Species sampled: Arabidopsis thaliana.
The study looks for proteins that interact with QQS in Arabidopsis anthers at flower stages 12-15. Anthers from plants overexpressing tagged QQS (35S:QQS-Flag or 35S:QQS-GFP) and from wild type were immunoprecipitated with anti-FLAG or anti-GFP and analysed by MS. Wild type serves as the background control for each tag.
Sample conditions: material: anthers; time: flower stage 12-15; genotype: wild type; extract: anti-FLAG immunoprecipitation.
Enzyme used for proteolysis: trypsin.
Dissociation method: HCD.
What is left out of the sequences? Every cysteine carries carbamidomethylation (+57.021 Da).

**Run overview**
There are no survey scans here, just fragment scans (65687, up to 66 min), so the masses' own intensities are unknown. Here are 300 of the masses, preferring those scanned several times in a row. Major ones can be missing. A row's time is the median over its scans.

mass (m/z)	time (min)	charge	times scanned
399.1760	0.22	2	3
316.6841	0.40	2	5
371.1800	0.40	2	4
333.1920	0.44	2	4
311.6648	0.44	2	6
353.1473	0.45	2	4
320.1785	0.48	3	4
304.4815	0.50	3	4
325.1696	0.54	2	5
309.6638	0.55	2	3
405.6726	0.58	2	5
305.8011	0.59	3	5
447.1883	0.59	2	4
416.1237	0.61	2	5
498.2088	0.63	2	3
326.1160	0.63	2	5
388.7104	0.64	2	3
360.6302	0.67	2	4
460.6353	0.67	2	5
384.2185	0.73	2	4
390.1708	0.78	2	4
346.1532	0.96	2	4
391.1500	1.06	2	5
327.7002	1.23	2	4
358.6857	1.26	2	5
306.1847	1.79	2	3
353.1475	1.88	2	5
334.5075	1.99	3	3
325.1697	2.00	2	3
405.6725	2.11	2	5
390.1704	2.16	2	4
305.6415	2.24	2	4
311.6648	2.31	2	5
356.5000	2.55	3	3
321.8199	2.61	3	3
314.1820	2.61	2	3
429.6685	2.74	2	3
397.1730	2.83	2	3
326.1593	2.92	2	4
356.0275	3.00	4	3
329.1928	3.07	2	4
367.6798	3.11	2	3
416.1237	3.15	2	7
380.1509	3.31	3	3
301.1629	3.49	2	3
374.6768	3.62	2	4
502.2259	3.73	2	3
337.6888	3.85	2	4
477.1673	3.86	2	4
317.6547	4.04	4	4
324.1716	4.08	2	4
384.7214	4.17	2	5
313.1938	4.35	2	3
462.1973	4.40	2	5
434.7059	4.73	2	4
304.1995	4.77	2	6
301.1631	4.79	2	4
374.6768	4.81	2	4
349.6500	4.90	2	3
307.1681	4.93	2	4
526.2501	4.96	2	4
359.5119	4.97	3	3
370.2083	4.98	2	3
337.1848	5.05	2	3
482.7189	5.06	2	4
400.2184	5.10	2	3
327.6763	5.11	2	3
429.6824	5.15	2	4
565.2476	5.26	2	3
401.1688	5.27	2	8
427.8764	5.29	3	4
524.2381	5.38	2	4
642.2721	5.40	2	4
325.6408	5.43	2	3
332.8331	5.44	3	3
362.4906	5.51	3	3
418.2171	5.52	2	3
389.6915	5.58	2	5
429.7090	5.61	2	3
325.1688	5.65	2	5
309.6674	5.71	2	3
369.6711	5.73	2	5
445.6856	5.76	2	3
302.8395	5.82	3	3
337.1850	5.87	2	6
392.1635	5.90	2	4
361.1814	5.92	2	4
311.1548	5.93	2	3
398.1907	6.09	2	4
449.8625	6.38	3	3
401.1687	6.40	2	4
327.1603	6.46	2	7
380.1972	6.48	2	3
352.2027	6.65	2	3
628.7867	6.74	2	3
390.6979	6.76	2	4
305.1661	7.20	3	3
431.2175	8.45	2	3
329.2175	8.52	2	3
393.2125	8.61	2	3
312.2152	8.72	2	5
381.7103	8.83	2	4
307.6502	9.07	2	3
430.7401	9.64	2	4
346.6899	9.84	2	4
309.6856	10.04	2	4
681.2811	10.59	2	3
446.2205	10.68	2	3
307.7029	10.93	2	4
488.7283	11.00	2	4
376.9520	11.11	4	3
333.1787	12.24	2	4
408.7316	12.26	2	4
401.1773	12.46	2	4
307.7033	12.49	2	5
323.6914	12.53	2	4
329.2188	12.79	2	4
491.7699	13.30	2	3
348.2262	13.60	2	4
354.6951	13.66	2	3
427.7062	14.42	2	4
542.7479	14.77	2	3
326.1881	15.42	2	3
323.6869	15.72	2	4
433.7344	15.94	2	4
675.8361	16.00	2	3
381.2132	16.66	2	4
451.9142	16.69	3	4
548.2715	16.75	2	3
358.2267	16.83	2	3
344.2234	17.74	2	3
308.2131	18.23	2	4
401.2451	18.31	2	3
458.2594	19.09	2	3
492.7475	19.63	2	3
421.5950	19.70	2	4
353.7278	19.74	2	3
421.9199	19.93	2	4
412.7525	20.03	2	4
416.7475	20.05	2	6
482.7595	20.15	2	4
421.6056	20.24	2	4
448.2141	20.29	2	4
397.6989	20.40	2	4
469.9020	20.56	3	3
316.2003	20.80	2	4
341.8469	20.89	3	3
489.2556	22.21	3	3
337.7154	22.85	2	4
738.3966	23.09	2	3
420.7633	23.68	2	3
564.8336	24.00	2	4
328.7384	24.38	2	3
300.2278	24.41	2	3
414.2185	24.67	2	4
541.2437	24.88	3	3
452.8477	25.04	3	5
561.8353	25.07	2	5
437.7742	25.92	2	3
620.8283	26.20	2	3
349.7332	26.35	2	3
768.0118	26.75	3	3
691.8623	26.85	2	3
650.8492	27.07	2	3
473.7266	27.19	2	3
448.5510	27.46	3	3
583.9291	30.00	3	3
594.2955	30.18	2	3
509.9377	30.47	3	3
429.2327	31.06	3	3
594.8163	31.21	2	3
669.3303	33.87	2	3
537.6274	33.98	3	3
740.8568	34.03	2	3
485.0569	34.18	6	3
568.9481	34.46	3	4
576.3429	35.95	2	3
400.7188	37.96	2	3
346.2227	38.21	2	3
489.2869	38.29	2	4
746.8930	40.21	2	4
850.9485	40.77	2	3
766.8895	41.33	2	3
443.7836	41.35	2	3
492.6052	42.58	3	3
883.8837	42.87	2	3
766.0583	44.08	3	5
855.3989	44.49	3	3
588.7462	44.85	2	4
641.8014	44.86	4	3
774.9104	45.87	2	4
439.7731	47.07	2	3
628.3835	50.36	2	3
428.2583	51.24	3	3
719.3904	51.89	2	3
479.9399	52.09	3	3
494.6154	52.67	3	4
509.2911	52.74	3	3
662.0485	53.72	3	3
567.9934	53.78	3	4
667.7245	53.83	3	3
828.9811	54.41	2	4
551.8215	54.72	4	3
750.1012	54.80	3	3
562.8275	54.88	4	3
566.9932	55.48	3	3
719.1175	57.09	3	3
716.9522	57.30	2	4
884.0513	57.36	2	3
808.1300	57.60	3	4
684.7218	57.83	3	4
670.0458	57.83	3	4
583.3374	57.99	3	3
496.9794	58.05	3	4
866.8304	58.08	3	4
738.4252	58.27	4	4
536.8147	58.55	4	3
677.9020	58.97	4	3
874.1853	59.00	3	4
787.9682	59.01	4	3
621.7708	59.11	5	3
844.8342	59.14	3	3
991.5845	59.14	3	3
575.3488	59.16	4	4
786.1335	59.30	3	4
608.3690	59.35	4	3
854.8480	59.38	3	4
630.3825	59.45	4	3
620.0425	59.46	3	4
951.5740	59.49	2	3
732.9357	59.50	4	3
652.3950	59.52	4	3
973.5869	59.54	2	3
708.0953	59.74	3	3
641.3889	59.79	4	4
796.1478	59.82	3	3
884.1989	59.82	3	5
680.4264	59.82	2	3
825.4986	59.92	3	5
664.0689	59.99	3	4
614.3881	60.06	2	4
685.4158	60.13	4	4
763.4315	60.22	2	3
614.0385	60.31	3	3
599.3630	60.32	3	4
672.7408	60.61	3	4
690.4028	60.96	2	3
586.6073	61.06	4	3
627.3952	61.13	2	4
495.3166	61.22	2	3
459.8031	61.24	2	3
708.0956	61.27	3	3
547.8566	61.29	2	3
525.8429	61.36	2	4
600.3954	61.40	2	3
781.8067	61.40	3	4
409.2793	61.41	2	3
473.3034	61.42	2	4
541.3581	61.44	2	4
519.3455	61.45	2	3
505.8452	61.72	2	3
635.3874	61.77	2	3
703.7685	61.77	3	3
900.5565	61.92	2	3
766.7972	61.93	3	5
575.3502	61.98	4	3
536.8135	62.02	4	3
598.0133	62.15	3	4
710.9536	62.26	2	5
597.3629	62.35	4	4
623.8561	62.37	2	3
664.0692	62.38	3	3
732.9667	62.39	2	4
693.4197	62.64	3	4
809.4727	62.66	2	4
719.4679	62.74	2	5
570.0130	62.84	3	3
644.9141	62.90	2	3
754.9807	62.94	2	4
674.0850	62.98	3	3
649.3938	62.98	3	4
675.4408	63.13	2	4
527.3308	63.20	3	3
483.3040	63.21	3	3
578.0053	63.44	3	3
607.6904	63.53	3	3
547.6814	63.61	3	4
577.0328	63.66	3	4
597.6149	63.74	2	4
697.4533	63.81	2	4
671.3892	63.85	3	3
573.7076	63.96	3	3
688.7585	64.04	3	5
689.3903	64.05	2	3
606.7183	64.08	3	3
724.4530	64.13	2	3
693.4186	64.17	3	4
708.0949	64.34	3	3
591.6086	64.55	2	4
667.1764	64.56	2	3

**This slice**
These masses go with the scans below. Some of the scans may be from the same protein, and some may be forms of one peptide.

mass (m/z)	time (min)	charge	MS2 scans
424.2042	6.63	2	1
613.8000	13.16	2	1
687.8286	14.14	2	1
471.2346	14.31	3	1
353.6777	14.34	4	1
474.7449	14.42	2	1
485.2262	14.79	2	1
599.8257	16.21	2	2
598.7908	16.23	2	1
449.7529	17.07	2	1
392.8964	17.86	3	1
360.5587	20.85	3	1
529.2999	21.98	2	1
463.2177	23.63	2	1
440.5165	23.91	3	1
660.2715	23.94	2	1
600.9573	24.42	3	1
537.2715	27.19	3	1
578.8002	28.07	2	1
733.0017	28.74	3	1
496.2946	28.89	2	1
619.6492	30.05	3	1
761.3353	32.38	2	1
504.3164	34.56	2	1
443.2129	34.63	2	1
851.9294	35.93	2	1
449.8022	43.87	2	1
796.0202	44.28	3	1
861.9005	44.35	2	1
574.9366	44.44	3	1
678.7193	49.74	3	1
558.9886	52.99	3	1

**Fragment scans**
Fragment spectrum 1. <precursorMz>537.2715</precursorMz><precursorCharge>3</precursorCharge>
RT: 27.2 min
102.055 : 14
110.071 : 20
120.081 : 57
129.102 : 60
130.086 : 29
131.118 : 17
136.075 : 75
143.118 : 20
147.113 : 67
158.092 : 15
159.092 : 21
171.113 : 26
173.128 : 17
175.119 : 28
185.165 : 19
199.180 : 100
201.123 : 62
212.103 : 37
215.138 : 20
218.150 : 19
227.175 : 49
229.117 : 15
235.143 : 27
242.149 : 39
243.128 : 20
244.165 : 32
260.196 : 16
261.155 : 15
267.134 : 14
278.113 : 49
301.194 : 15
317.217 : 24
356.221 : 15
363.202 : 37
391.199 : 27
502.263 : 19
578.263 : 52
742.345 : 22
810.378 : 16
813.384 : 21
Rank 1: LLEVPNMAANSHDAK
Chance of being right: 99%
Runners-up: -
Peak identities: 102.055 = imm(E), 110.071 = imm(H), 129.102 = y1-H2O, 130.086 = y1-NH3, 147.113 = y1, 199.180 = a2, 201.123 = y2-NH3, 218.150 = y2, 227.175 = b2, 356.221 = b3, 578.263 = y11^2+, 742.345 = y7, 813.384 = y8

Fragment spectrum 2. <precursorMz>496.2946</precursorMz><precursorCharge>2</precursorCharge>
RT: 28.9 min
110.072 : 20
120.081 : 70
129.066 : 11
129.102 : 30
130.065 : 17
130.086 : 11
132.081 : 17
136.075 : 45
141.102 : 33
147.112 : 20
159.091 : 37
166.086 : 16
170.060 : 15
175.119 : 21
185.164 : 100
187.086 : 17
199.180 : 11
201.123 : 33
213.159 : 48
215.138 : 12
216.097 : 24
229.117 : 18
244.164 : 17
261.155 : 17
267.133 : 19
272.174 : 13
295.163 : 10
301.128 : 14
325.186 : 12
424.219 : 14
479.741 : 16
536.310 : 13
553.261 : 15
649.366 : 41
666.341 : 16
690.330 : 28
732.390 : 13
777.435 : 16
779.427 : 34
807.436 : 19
Rank 1: IVILEYNK
Chance of being right: 99%
Runners-up: -
Peak identities: 129.102 = y1-H2O, 130.086 = y1-NH3, 136.075 = imm(Y), 147.112 = y1, 185.164 = a2, 213.159 = b2, 261.155 = y2, 424.219 = y3, 553.261 = y4, 666.341 = y5, 779.427 = y6

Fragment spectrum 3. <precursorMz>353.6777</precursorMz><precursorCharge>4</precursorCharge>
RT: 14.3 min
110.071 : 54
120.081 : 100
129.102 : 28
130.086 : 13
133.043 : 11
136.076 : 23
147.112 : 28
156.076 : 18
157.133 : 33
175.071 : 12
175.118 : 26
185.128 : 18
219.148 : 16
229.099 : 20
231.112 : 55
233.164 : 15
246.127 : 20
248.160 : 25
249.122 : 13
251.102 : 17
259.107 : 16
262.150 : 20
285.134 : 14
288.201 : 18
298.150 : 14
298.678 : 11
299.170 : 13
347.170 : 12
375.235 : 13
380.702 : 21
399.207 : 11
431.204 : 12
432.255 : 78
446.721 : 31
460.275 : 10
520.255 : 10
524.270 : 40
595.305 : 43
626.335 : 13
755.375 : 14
Rank 1: CIVFHEVQHSR
Chance of being right: 99%
Runners-up: -
Peak identities: 110.071 = imm(H), 120.081 = imm(F), 133.043 = a1, 175.118 = y1, 246.127 = a2, 262.150 = y2, 298.150 = y7^3+, 347.170 = y8^3+, 399.207 = y3, 446.721 = y7^2+, 520.255 = b4, 626.335 = y5, 755.375 = y6

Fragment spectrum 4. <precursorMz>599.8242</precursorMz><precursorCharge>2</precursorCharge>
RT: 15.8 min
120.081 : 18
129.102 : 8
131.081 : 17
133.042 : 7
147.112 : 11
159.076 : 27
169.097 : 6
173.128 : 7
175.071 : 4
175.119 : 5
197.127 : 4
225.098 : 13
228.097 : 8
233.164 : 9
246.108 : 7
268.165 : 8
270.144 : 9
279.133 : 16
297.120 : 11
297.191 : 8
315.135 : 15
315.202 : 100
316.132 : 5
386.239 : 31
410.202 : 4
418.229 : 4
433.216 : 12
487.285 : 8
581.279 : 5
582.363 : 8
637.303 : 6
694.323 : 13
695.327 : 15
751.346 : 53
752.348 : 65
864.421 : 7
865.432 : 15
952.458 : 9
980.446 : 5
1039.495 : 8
Rank 1: SHVENLATLSK
Chance of being right: 60%
Runners-up: -
Peak identities: 129.102 = y1-H2O, 147.112 = y1, 225.098 = b2

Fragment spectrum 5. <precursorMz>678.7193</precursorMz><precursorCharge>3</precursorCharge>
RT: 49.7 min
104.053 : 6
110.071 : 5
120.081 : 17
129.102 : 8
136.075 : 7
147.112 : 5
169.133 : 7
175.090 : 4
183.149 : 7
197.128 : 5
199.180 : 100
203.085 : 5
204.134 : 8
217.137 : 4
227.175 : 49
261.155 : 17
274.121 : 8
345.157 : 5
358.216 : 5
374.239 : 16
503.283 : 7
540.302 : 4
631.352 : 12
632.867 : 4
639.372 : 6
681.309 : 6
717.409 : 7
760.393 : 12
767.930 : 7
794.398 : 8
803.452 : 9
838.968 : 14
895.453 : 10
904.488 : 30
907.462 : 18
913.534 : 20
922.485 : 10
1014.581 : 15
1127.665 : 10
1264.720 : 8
Rank 1: IIMAAAAQHLTPVTLELGGK
Chance of being right: 99%
Runners-up: -
Peak identities: 104.053 = imm(M), 110.071 = imm(H), 129.102 = y1-H2O, 147.112 = y1, 169.133 = PV-CO internal, 175.090 = MA-CO internal, 197.128 = PV internal, 199.180 = a2, 203.085 = MA internal, 204.134 = y2, 227.175 = b2, 261.155 = y3, 274.121 = MAA internal, 345.157 = MAAA internal, 358.216 = b3, 374.239 = y4, 503.283 = y5, 540.302 = PVTLE internal, 632.867 = y12^2+, 717.409 = y7, 767.930 = y15^2+, 803.452 = y16^2+, 838.968 = y17^2+, 904.488 = y18^2+, 913.534 = y9, 1014.581 = y10, 1127.665 = y11, 1264.720 = y12

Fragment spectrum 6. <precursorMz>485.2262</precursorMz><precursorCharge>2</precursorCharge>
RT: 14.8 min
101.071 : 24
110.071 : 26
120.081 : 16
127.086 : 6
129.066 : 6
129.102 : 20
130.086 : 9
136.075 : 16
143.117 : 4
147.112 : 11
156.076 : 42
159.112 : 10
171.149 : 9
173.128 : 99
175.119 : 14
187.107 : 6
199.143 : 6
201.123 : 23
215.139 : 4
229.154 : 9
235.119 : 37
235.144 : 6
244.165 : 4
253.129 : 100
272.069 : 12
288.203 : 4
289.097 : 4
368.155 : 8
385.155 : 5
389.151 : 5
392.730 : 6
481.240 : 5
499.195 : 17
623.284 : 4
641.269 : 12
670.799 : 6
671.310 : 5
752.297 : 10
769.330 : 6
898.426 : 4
Rank 1: SLQCIDPH
Chance of being right: 99%
Runners-up: -
Peak identities: 101.071 = imm(Q), 110.071 = imm(H), 156.076 = y1, 173.128 = a2, 201.123 = b2, 235.119 = y2-H2O, 253.129 = y2, 289.097 = QC internal, 368.155 = y3, 389.151 = CID internal, 481.240 = y4, 641.269 = y5, 752.297 = y6-NH3, 769.330 = y6

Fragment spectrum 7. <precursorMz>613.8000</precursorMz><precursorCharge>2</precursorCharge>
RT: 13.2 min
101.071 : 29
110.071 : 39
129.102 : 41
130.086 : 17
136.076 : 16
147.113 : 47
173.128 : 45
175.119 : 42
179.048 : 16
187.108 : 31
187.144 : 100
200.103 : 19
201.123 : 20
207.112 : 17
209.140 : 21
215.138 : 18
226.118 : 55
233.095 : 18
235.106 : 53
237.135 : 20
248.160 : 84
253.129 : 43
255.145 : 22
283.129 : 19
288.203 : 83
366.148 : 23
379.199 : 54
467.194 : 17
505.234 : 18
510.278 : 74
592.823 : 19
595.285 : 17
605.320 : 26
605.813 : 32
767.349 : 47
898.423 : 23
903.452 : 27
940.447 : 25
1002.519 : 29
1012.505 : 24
Relative to scan 6, the neutral mass is about 257.15 Da heavier. Recurring here: that scan's b2. Moved by the same mass: scan 6's y2 to 510.278 (y4 here), y5 to 898.423 (y7 here).
Rank 1: SLQCIDPHTR
Chance of being right: 90%
Runners-up: -
Peak identities: 101.071 = imm(Q), 110.071 = imm(H), 173.128 = a2, 175.119 = y1, 201.123 = b2, 505.234 = y8-NH3^2+, 510.278 = y4, 898.423 = y7

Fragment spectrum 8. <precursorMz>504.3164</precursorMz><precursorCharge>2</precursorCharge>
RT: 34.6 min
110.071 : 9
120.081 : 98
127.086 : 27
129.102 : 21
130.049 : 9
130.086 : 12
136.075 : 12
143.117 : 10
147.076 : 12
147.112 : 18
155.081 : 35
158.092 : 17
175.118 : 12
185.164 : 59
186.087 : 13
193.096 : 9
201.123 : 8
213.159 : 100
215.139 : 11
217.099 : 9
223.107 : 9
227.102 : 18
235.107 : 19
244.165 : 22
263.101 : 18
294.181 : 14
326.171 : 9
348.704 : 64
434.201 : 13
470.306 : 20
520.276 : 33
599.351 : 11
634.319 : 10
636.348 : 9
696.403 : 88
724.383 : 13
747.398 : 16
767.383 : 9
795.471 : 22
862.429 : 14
Rank 1: IVVPEVVPR
Chance of being right: 99%
Runners-up: -
Peak identities: 158.092 = y1-NH3, 175.118 = y1, 185.164 = a2, 213.159 = b2, 227.102 = PE internal, 326.171 = VPE internal, 348.704 = y6^2+, 470.306 = y4, 599.351 = y5, 696.403 = y6, 795.471 = y7

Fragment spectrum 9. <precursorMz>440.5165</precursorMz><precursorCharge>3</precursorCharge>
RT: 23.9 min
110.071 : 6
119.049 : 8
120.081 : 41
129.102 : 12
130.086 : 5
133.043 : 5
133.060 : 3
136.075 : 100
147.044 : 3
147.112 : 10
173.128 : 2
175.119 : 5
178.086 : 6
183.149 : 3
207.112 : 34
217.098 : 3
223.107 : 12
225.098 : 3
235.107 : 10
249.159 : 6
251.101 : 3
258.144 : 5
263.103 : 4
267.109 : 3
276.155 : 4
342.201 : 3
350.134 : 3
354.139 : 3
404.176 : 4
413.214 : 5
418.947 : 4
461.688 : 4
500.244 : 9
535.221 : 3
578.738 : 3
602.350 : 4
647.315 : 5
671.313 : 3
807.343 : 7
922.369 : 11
Rank 1: YSFDCFSHEK
Chance of being right: 99%
Runners-up: -
Peak identities: 110.071 = imm(H), 120.081 = imm(F), 129.102 = y1-H2O, 130.086 = y1-NH3, 133.043 = imm(C(cam)), 136.075 = imm(Y), 147.112 = y1, 207.112 = y3^2+, 217.098 = SF-H2O internal, 223.107 = a2, 225.098 = SH internal, 235.107 = SF internal, 251.101 = b2, 258.144 = y2-H2O, 263.103 = FD internal, 267.109 = HE internal, 276.155 = y2, 350.134 = SFD internal, 354.139 = SHE internal, 404.176 = y6^2+, 413.214 = y3, 461.688 = y7^2+, 500.244 = y4, 535.221 = y8^2+, 578.738 = y9^2+, 647.315 = y5, 807.343 = y6, 922.369 = y7

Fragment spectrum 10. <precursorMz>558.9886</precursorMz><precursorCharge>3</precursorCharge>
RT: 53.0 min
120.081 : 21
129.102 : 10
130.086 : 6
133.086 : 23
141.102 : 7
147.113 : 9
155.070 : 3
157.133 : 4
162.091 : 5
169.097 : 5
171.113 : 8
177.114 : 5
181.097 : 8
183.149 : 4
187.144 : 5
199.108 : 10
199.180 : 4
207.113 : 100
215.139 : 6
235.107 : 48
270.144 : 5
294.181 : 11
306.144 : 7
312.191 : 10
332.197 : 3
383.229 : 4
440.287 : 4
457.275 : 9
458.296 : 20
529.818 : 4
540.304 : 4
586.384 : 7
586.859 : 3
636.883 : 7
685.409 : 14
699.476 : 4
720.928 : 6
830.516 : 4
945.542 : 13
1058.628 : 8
Rank 1: SFAPTLIDMLKPTIK
Chance of being right: 99%
Runners-up: -
Peak identities: 120.081 = imm(F), 129.102 = y1-H2O, 130.086 = y1-NH3, 141.102 = AP-CO internal, 147.113 = y1, 169.097 = AP internal, 171.113 = PT-CO internal, 181.097 = PT-H2O internal, 187.144 = TL-CO internal, 199.108 = PT internal, 207.113 = a2, 215.139 = TL internal, 235.107 = b2, 270.144 = APT internal, 294.181 = PTL-H2O internal, 306.144 = b3, 312.191 = PTL internal, 383.229 = APTL internal, 440.287 = y4-H2O, 457.275 = y12^3+, 458.296 = y4, 529.818 = y9^2+, 540.304 = PTLID internal, 636.883 = y11^2+, 685.409 = y12^2+, 699.476 = y6, 720.928 = y13^2+, 830.516 = y7, 945.542 = y8, 1058.628 = y9

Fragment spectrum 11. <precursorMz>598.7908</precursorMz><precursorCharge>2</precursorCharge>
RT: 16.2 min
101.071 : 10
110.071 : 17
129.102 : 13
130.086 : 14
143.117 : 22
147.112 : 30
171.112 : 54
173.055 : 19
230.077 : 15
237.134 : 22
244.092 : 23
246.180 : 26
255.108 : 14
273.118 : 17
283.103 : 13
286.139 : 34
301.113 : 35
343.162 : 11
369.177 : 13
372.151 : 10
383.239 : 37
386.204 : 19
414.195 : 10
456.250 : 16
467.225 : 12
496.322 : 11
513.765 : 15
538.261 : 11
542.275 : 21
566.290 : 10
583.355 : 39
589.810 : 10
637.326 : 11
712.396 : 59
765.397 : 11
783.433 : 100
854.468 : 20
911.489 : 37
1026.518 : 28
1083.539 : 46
Rank 1: MTQEQYGALR
Chance of being right: 60%
Runners-up: -
Peak identities: 101.071 = imm(Q)
Further peaks fit a co-eluting peptide: LGDGAAESLHVK/2 at m/z 598.82, with 147.112 = y1, 171.112 = b2, 246.180 = y2, 286.139 = b3, 343.162 = b4, 383.239 = y3, 414.195 = b5, 496.322 = y4, 583.355 = y5, 712.396 = y6, 783.433 = y7, 854.468 = y8, 911.489 = y9, 1026.518 = y10, 1083.539 = y11

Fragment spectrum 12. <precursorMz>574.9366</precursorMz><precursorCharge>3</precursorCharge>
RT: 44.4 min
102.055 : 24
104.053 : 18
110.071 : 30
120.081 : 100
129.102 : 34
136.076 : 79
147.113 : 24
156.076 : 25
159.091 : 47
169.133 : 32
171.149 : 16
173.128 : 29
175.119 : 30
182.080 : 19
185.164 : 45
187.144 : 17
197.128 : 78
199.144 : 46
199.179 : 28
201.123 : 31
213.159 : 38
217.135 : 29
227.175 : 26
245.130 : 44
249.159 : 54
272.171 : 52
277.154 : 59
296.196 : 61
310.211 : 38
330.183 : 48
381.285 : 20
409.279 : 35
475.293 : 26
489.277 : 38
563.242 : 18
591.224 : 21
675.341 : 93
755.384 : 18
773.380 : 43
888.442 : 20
Rank 1: MCDALPFGGVGESGIGR
Chance of being right: 90%
Runners-up: -
Peak identities: 102.055 = imm(E), 104.053 = imm(M), 120.081 = imm(F), 175.119 = y1, 489.277 = y5, 591.224 = b5, 675.341 = y7

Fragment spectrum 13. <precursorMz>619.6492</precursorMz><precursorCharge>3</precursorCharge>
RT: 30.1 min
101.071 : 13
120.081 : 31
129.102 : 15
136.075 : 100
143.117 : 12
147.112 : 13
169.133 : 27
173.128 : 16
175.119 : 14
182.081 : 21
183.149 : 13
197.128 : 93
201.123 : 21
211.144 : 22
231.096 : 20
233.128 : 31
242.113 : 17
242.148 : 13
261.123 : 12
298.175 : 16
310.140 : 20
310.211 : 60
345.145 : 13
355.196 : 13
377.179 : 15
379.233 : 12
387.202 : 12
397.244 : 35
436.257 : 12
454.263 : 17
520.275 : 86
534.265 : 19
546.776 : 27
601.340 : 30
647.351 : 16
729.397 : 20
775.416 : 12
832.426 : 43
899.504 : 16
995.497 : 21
Rank 1: VDGGSNAENLGLQNIQAR selected as M+1
Chance of being right: 60%
Runners-up: -
Peak identities: 101.071 = imm(Q), 175.119 = y1, 601.340 = y5, 729.397 = y6, 899.504 = y8

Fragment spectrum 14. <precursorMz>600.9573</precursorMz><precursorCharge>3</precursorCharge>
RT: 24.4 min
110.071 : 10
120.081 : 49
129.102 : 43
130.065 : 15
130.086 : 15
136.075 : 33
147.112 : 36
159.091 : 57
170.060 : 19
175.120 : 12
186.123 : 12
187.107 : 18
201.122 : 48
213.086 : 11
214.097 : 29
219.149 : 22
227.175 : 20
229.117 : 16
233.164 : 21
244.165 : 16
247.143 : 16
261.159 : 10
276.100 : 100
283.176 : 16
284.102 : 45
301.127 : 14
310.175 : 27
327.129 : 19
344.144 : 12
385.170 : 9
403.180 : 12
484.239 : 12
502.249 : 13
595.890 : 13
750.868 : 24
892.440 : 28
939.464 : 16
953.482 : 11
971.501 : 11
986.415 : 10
Rank 1: WNPDNPGKPELQDYK
Chance of being right: 90%
Runners-up: -
Peak identities: 129.102 = y1-H2O, 130.086 = y1-NH3, 136.075 = imm(Y), 147.112 = y1, 159.091 = imm(W), 283.176 = PGK internal, 284.102 = b2-NH3, 301.127 = b2, 310.175 = y2, 327.129 = NPD internal, 750.868 = y13^2+, 892.440 = y7

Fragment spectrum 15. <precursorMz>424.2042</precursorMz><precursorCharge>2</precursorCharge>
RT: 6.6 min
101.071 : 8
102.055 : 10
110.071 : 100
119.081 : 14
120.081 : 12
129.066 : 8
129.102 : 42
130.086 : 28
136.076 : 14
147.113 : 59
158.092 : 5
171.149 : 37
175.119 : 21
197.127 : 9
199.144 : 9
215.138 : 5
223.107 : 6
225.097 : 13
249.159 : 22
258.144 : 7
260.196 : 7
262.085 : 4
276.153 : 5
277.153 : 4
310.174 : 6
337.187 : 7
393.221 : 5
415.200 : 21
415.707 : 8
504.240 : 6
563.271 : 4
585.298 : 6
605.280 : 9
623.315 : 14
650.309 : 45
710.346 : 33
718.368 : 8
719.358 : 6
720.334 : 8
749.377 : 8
Rank 1: HSTEAFR
Chance of being right: 98%
Runners-up: -
Peak identities: 102.055 = imm(E), 110.071 = imm(H), 120.081 = imm(F), 158.092 = y1-NH3, 175.119 = y1, 225.097 = b2, 393.221 = y3, 415.200 = parent-H2O^2+, 623.315 = y5, 710.346 = y6

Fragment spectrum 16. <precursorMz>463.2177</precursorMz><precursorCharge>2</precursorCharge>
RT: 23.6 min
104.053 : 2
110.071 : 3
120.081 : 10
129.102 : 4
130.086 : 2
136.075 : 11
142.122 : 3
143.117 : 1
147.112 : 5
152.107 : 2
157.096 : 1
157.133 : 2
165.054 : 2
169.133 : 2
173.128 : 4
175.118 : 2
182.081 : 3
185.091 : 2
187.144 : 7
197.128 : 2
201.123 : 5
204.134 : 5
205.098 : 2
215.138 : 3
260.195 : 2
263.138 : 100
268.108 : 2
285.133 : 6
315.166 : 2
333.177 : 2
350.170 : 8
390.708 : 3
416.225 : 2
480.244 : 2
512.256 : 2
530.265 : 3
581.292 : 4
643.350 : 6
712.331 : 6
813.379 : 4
Rank 1: CGPVSMFK
Chance of being right: 90%
Runners-up: -
Peak identities: 104.053 = imm(M), 120.081 = imm(F), 129.102 = y1-H2O, 130.086 = y1-NH3, 147.112 = y1, 512.256 = y4
Further peaks fit a co-eluting peptide: LTMTFEGK/2 at m/z 463.74, with 204.134 = y2, 215.138 = b2, 333.177 = y3, 480.244 = y4, 581.292 = y5, 712.331 = y6, 813.379 = y7

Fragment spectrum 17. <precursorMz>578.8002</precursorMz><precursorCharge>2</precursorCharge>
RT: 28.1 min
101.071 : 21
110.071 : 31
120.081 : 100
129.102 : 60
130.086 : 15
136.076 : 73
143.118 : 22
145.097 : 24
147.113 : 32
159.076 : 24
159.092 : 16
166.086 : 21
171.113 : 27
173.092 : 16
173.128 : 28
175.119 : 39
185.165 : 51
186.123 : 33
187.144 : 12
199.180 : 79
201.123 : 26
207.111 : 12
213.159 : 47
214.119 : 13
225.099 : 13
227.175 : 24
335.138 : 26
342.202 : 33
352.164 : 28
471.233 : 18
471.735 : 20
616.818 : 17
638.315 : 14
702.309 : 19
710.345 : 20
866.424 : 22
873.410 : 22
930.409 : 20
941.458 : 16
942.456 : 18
Rank 1: LIDLGYTM(ox)SK
Chance of being right: 70%
Runners-up: -
Peak identities: 129.102 = y1-H2O, 130.086 = y1-NH3, 136.076 = imm(Y), 147.113 = y1, 199.180 = a2, 227.175 = b2, 342.202 = b3, 638.315 = y6-CH4SO, 702.309 = y6, 866.424 = y8-CH4SO

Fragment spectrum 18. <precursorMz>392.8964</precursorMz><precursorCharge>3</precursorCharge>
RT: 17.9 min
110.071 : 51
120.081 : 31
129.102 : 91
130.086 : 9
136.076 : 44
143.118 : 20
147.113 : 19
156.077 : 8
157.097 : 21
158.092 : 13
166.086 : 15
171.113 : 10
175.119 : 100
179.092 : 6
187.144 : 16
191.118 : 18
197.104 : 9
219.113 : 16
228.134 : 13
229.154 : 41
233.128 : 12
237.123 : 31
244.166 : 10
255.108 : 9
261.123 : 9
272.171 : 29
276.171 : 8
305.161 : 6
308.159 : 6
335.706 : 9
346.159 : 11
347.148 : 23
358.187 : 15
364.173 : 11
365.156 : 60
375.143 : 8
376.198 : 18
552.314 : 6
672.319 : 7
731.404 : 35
Rank 1: VAFKPTSTIGR
Chance of being right: 90%
Runners-up: -
Peak identities: 120.081 = imm(F), 143.118 = a2, 158.092 = y1-NH3, 171.113 = b2, 175.119 = y1, 272.171 = b5^2+, 731.404 = b7

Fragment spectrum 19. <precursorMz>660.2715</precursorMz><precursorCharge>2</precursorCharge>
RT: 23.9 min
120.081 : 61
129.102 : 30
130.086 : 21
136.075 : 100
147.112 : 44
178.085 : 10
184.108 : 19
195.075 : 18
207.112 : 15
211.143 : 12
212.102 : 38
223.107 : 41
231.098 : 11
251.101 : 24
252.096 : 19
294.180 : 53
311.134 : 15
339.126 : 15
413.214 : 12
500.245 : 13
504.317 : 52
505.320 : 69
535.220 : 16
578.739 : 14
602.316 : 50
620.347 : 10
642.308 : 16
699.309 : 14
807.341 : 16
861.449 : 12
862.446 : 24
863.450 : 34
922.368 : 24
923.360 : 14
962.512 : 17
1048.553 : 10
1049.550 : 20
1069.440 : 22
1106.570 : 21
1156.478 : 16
The same neutral mass as scan 9, in a different charge state and at about the same time. Recurring here: scan 9's b2, y1, y3, y4, y6, y7, y8^2+ and y9^2+.
Rank 1: YSFDCFSHEK
Chance of being right: 99%
Runners-up: -
Peak identities: 120.081 = imm(F), 129.102 = y1-H2O, 130.086 = y1-NH3, 136.075 = imm(Y), 147.112 = y1, 223.107 = a2, 251.101 = b2, 413.214 = y3, 500.245 = y4, 535.220 = y8^2+, 578.739 = y9^2+, 807.341 = y6, 922.368 = y7, 1069.440 = y8, 1156.478 = y9

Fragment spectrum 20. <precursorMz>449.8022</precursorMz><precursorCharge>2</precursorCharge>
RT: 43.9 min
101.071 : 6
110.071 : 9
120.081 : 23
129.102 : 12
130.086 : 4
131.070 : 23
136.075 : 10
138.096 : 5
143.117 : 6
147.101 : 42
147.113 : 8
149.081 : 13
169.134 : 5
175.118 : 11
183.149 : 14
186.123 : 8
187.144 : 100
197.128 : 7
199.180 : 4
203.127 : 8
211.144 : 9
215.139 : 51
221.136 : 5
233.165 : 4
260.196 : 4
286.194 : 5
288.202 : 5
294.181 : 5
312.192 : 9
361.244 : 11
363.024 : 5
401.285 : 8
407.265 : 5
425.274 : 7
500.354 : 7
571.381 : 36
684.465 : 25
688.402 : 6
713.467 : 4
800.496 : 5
Rank 1: TLLPLTLK
Chance of being right: 99%
Runners-up: -
Peak identities: 129.102 = y1-H2O, 130.086 = y1-NH3, 147.113 = y1, 183.149 = LP-CO internal, 187.144 = a2, 197.128 = b2-H2O, 211.144 = LP internal, 215.139 = b2, 260.196 = y2, 286.194 = y5^2+, 294.181 = PLT-H2O internal, 312.192 = PLT internal, 361.244 = y3, 407.265 = b4-H2O, 425.274 = b4, 571.381 = y5, 684.465 = y6

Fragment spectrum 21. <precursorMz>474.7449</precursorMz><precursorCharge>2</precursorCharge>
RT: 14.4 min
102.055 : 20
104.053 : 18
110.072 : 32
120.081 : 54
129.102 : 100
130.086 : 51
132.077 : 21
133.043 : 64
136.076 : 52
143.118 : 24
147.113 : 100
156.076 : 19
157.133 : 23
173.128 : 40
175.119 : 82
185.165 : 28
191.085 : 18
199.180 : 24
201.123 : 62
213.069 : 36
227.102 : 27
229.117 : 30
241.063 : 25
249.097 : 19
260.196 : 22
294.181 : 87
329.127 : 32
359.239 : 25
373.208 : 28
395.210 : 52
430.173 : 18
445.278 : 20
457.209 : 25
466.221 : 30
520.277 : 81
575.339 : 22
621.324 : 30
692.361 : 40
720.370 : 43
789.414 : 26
Rank 1: VETEMIAR
Chance of being right: 45%
Runners-up: -
Peak identities: 102.055 = imm(E), 104.053 = imm(M), 175.119 = y1, 201.123 = a2, 229.117 = b2, 359.239 = y3, 720.370 = y6

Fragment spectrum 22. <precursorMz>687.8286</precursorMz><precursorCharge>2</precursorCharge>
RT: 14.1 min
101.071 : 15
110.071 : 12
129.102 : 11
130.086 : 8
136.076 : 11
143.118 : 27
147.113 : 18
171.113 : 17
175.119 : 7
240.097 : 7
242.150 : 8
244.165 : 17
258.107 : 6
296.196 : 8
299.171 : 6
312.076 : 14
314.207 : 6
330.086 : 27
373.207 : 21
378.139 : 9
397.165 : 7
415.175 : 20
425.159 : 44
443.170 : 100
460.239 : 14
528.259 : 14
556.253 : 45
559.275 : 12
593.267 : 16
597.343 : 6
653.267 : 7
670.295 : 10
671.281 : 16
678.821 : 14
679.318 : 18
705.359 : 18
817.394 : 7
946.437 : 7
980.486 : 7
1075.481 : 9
Rank 1: QEHFQPTCSIK
Chance of being right: 90%
Runners-up: -
Peak identities: 101.071 = a1, 110.071 = imm(H), 129.102 = y1-H2O, 130.086 = y1-NH3, 147.113 = y1, 240.097 = b2-H2O, 258.107 = b2, 378.139 = b3-NH3, 559.275 = y9^2+, 653.267 = b5-NH3, 670.295 = b5, 678.821 = parent-H2O^2+, 679.318 = parent-NH3^2+, 705.359 = y6, 980.486 = y8
Further peaks fit a co-eluting peptide: AVQEEDELSPEK/2 at m/z 687.33, with 171.113 = b2, 299.171 = b3, 373.207 = y3, 460.239 = y4, 817.394 = y7, 946.437 = y8, 1075.481 = y9

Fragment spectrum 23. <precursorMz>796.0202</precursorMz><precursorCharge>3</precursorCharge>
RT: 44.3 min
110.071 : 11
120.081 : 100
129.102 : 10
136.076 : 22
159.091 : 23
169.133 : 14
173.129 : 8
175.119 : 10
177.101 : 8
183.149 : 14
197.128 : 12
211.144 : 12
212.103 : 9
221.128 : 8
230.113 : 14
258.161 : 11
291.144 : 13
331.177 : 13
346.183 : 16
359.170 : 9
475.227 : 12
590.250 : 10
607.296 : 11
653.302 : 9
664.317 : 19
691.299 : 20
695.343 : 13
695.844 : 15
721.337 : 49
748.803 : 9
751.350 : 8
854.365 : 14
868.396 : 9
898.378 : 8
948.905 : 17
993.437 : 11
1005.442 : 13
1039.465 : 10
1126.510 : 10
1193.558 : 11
Rank 1: AGTFLTGLEHNDEFYTDENGR
Chance of being right: 99%
Runners-up: -
Peak identities: 110.071 = imm(H), 120.081 = imm(F), 136.076 = imm(Y), 175.119 = y1, 212.103 = b3-H2O, 230.113 = b3, 346.183 = y3, 359.170 = b4-H2O, 475.227 = y4, 590.250 = y5, 691.299 = y6, 748.803 = y12^2+, 854.365 = y7, 898.378 = y15^2+, 948.905 = y16^2+, 1005.442 = y17^2+

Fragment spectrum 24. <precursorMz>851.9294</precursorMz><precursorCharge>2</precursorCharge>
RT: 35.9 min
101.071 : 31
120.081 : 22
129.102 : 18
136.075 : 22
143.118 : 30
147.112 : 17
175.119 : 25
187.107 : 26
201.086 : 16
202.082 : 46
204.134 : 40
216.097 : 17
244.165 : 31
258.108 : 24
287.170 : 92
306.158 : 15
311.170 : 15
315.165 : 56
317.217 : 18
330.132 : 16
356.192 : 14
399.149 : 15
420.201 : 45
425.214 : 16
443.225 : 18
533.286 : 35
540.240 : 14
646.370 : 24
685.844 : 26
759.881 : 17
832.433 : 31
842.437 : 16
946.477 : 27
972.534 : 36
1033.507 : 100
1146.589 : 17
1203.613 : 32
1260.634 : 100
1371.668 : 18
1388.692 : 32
Rank 1: SGGIQGGISNGEIINMR
Chance of being right: 99%
Runners-up: -
Peak identities: 101.071 = imm(Q), 175.119 = y1, 202.082 = b3, 287.170 = a4, 306.158 = y2, 315.165 = b4, 356.192 = GGIQ internal, 420.201 = y3, 425.214 = b5-H2O, 443.225 = b5, 533.286 = y4, 540.240 = b7-NH3, 646.370 = y5, 685.844 = y13-H2O^2+, 832.433 = y7, 946.477 = y8, 1033.507 = y9, 1146.589 = y10, 1203.613 = y11, 1260.634 = y12, 1371.668 = y13-NH3, 1388.692 = y13

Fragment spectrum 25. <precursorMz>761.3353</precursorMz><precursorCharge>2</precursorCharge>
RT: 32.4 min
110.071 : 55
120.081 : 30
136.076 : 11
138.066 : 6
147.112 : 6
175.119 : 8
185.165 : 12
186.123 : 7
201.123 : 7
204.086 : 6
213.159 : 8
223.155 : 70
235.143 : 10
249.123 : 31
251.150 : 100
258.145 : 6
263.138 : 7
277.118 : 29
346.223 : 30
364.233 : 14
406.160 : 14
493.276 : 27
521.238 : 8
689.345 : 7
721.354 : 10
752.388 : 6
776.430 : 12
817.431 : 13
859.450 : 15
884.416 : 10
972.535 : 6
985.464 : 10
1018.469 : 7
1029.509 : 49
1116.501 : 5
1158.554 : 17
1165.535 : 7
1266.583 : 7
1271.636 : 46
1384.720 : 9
Rank 1: FEEMTYTVDQMK
Chance of being right: 99%
Runners-up: -
Peak identities: 120.081 = imm(F), 136.076 = imm(Y), 147.112 = y1, 249.123 = a2, 277.118 = b2, 406.160 = b3, 521.238 = y4, 721.354 = y6, 884.416 = y7, 985.464 = y8, 1116.501 = y9
Further peaks fit a co-eluting peptide: HLLEPDTVQWAGR/2 at m/z 761.39, with 175.119 = y1, 251.150 = b2, 364.233 = b3, 493.276 = b4, 817.431 = y7, 1029.509 = y9, 1158.554 = y10, 1271.636 = y11, 1384.720 = y12

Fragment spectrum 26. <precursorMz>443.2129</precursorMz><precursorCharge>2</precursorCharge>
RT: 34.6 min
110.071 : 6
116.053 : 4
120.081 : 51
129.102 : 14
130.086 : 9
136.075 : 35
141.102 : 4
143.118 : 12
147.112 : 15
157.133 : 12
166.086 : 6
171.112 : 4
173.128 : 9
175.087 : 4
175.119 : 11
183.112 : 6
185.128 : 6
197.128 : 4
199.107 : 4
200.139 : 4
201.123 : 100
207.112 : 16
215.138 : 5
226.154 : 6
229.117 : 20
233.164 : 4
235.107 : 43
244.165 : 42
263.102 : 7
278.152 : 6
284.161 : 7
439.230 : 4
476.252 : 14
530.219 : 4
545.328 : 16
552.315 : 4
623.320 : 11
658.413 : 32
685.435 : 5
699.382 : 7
Rank 1: DFFPTMK
Chance of being right: 60%
Runners-up: -
Peak identities: 120.081 = imm(F), 129.102 = y1-H2O, 130.086 = y1-NH3, 147.112 = y1, 235.107 = a2, 263.102 = b2, 278.152 = y2, 476.252 = y4, 623.320 = y5

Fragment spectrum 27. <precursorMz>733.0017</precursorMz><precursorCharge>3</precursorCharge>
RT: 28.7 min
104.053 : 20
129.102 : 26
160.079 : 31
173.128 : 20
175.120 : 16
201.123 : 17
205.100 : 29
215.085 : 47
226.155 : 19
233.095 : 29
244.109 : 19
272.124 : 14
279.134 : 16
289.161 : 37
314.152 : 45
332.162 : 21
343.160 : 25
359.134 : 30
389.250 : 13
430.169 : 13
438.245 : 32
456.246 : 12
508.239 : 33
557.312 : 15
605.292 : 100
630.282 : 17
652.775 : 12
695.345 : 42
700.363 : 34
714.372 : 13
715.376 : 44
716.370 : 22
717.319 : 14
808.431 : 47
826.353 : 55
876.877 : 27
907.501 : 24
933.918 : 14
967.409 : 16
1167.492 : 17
Rank 1: MTVLTPSYHAESYSPEDNR
Chance of being right: 99%
Runners-up: -
Peak identities: 104.053 = imm(M), 175.120 = y1, 205.100 = a2, 215.085 = b2-H2O, 233.095 = b2, 289.161 = y2, 314.152 = b3-H2O, 332.162 = b3, 630.282 = y5, 652.775 = y11^2+, 717.319 = y6, 826.353 = y14^2+, 876.877 = y15^2+, 967.409 = y8, 1167.492 = y10

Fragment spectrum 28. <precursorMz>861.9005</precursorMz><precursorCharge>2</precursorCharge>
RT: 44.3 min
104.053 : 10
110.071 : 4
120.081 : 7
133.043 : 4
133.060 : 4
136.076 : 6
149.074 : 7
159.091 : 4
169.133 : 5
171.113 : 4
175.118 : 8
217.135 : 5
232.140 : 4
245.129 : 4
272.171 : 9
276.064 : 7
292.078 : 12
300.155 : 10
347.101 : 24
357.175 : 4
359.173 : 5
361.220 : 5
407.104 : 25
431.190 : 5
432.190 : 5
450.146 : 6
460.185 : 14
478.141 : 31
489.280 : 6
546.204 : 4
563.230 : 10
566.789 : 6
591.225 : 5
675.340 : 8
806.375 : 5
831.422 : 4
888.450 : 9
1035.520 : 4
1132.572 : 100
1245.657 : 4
The same neutral mass as scan 12, in a different charge state and at about the same time. Shared peaks include that scan's b5, y1, y5 and y7.
Rank 1: MCDALPFGGVGESGIGR
Chance of being right: 99%
Runners-up: -
Peak identities: 104.053 = imm(M), 120.081 = imm(F), 133.043 = imm(C(cam)), 171.113 = GI internal, 175.118 = y1, 217.135 = PF-CO internal, 232.140 = y2, 245.129 = PF internal, 276.064 = CD internal, 292.078 = b2, 300.155 = DAL internal, 347.101 = CDA internal, 359.173 = PFGG internal, 407.104 = b3, 450.146 = a4, 460.185 = CDAL internal, 478.141 = b4, 489.280 = y5, 563.230 = a5, 566.789 = y12^2+, 591.225 = b5, 675.340 = y7, 831.422 = y9, 888.450 = y10, 1035.520 = y11, 1132.572 = y12, 1245.657 = y13

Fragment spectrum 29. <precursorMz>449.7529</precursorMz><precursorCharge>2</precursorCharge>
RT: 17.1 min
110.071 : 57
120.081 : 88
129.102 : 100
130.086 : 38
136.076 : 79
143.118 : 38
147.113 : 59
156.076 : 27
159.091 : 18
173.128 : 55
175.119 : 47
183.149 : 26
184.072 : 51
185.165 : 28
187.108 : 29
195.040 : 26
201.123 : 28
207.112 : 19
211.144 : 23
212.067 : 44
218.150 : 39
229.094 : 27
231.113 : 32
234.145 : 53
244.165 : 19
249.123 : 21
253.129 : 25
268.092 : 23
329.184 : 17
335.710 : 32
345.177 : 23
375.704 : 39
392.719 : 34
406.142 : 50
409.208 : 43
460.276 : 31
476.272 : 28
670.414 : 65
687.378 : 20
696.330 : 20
Rank 1: NNPLLEAK
Chance of being right: 99%
Runners-up: -
Peak identities: 129.102 = y1-H2O, 130.086 = y1-NH3, 147.113 = y1, 201.123 = y2-NH3, 212.067 = b2-NH3, 218.150 = y2, 229.094 = b2, 329.184 = y3-H2O, 335.710 = y6^2+, 460.276 = y4, 670.414 = y6

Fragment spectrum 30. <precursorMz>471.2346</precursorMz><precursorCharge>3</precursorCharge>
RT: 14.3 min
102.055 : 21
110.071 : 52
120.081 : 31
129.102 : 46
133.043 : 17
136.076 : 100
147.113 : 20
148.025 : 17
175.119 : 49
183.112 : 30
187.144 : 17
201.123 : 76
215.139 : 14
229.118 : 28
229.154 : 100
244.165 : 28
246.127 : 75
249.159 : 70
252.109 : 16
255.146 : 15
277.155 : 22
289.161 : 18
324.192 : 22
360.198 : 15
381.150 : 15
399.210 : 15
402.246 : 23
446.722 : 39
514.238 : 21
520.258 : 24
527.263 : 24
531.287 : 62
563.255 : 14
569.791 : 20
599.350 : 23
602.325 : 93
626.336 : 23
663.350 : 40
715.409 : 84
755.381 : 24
The same neutral mass as scan 3, in a different charge state and at about the same time. The peaks in common include scan 3's b4, y1, y3, y5, y6 and y7^2+.
Rank 1: CIVFHEVQHSR
Chance of being right: 99%
Runners-up: -
Peak identities: 102.055 = imm(E), 110.071 = imm(H), 120.081 = imm(F), 133.043 = a1, 175.119 = y1, 246.127 = a2, 399.210 = y3, 446.722 = y7^2+, 520.258 = b4, 527.263 = y4, 569.791 = y9^2+, 626.336 = y5, 755.381 = y6

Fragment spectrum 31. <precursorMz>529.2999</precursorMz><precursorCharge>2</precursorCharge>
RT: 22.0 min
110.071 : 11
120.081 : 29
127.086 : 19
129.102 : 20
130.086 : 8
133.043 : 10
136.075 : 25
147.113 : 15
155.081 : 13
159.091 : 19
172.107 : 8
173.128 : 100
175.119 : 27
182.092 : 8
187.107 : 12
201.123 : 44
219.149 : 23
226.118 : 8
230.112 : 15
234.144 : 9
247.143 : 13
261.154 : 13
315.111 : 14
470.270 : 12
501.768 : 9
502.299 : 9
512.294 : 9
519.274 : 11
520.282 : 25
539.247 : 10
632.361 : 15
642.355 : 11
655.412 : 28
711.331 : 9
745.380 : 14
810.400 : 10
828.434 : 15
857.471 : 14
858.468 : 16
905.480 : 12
Rank 1: SLSDPALINK
Chance of being right: 90%
Runners-up: -
Peak identities: 129.102 = y1-H2O, 130.086 = y1-NH3, 147.113 = y1, 173.128 = a2, 201.123 = b2, 261.154 = y2, 655.412 = y6, 857.471 = y8

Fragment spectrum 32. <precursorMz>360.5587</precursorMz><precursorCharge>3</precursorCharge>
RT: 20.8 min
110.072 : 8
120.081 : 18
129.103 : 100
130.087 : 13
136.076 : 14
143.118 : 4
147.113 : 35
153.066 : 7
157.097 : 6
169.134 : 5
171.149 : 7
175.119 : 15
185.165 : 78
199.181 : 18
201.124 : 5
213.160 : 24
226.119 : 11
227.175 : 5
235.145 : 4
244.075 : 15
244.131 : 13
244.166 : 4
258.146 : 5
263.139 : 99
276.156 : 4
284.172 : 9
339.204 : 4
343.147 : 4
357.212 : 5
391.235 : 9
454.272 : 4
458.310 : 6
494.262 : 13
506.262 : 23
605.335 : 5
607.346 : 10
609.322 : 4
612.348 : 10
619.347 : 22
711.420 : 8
Rank 1: GVLVVSAAVHK
Chance of being right: 98%
Runners-up: -
Peak identities: 110.072 = imm(H), 129.103 = a2, 130.087 = y1-NH3, 147.113 = y1, 157.097 = b2, 258.146 = VSA internal, 284.172 = y2, 357.212 = VVSA internal, 454.272 = y4, 612.348 = y6, 711.420 = y7

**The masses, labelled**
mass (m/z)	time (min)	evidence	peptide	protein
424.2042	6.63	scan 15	HSTEAFR	ALDH3F1
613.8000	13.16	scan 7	SLQCIDPHTR	TIF3C1
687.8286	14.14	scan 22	QEHFQPTCSIK	CYSC1
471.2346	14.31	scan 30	CIVFHEVQHSR	TIF3C1
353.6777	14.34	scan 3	CIVFHEVQHSR	TIF3C1
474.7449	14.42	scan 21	VETEMIAR (only a guess)	EMB1144, if the peptide is right
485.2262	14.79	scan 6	SLQCIDPH	TIF3C1
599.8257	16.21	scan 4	SHVENLATLSK (uncertain)	At1g05350, if the peptide is right
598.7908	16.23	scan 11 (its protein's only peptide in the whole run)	MTQEQYGALR (uncertain)	GATA-type transcription activator N-terminal domain-containing protein (A0A384KZA2), if the peptide is right (rests on one peptide)
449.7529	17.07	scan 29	NNPLLEAK	F21D18.10 (Q9LNH0)
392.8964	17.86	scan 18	VAFKPTSTIGR	EMB1144
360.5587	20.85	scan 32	GVLVVSAAVHK	SAP130A
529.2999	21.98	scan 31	SLSDPALINK	At1g05350
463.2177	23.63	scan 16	CGPVSMFK	At1g55090
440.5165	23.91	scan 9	YSFDCFSHEK	ALDH3F1
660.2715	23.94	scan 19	YSFDCFSHEK	ALDH3F1
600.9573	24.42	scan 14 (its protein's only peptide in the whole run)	WNPDNPGKPELQDYK	SDH2-2 (rests on one peptide)
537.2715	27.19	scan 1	LLEVPNMAANSHDAK	TIF3C1
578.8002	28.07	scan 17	LIDLGYTM(ox)SK (uncertain)	F21D18.10 (Q9LNH0), if the peptide is right
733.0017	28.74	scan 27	MTVLTPSYHAESYSPEDNR	At1g55090
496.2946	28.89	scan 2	IVILEYNK	SAP130A
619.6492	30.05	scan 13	VDGGSNAENLGLQNIQAR selected as M+1 (uncertain)	At1g55090, if the peptide is right
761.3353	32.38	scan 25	FEEMTYTVDQMK	TIF3C1
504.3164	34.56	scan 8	IVVPEVVPR	TIF3C1
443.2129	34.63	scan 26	DFFPTMK (uncertain)	At1g05350, if the peptide is right
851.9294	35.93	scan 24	SGGIQGGISNGEIINMR	EMB1144
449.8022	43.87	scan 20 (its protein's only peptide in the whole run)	TLLPLTLK	RPA2B (rests on one peptide)
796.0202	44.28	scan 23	AGTFLTGLEHNDEFYTDENGR	EMB1144
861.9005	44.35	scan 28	MCDALPFGGVGESGIGR	ALDH3F1
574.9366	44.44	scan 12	MCDALPFGGVGESGIGR	ALDH3F1
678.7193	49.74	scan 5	IIMAAAAQHLTPVTLELGGK	ALDH3F1
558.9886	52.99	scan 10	SFAPTLIDMLKPTIK	ALDH3F1

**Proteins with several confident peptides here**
- Scans 1, 3, 6, 7, 8, 25 and 30: 6 peptides of Eukaryotic translation initiation factor 3 subunit C (TIF3C1, O49160). These scans cover residues 60-71, 370-379, 460-468, 623-637 and 768-778 of its 900 residues.
- Scans 2 and 32: 2 peptides of Spliceosome-associated protein 130 A (SAP130A, P0DKL4). These scans cover residues 86-93 and 280-290 of its 1214 residues.
- Scans 5, 9, 10, 12, 15, 19 and 28: 5 peptides of Aldehyde dehydrogenase family 3 member F1 (ALDH3F1, Q70E96). These scans cover residues 59-65, 199-218, 263-277, 408-424 and 429-438 of its 484 residues.
- Scans 16 and 27: 2 peptides of Glutamine-dependent NAD(+) synthetase (At1g55090, Q9C723). These scans cover residues 609-616 and 649-667 of its 725 residues. Scan 13 may belong here too.
- Scans 18, 23 and 24: 3 peptides of Chorismate synthase, chloroplastic (EMB1144, P57720). These scans cover residues 306-326 and 334-361 of its 436 residues. Scan 21 may belong here too.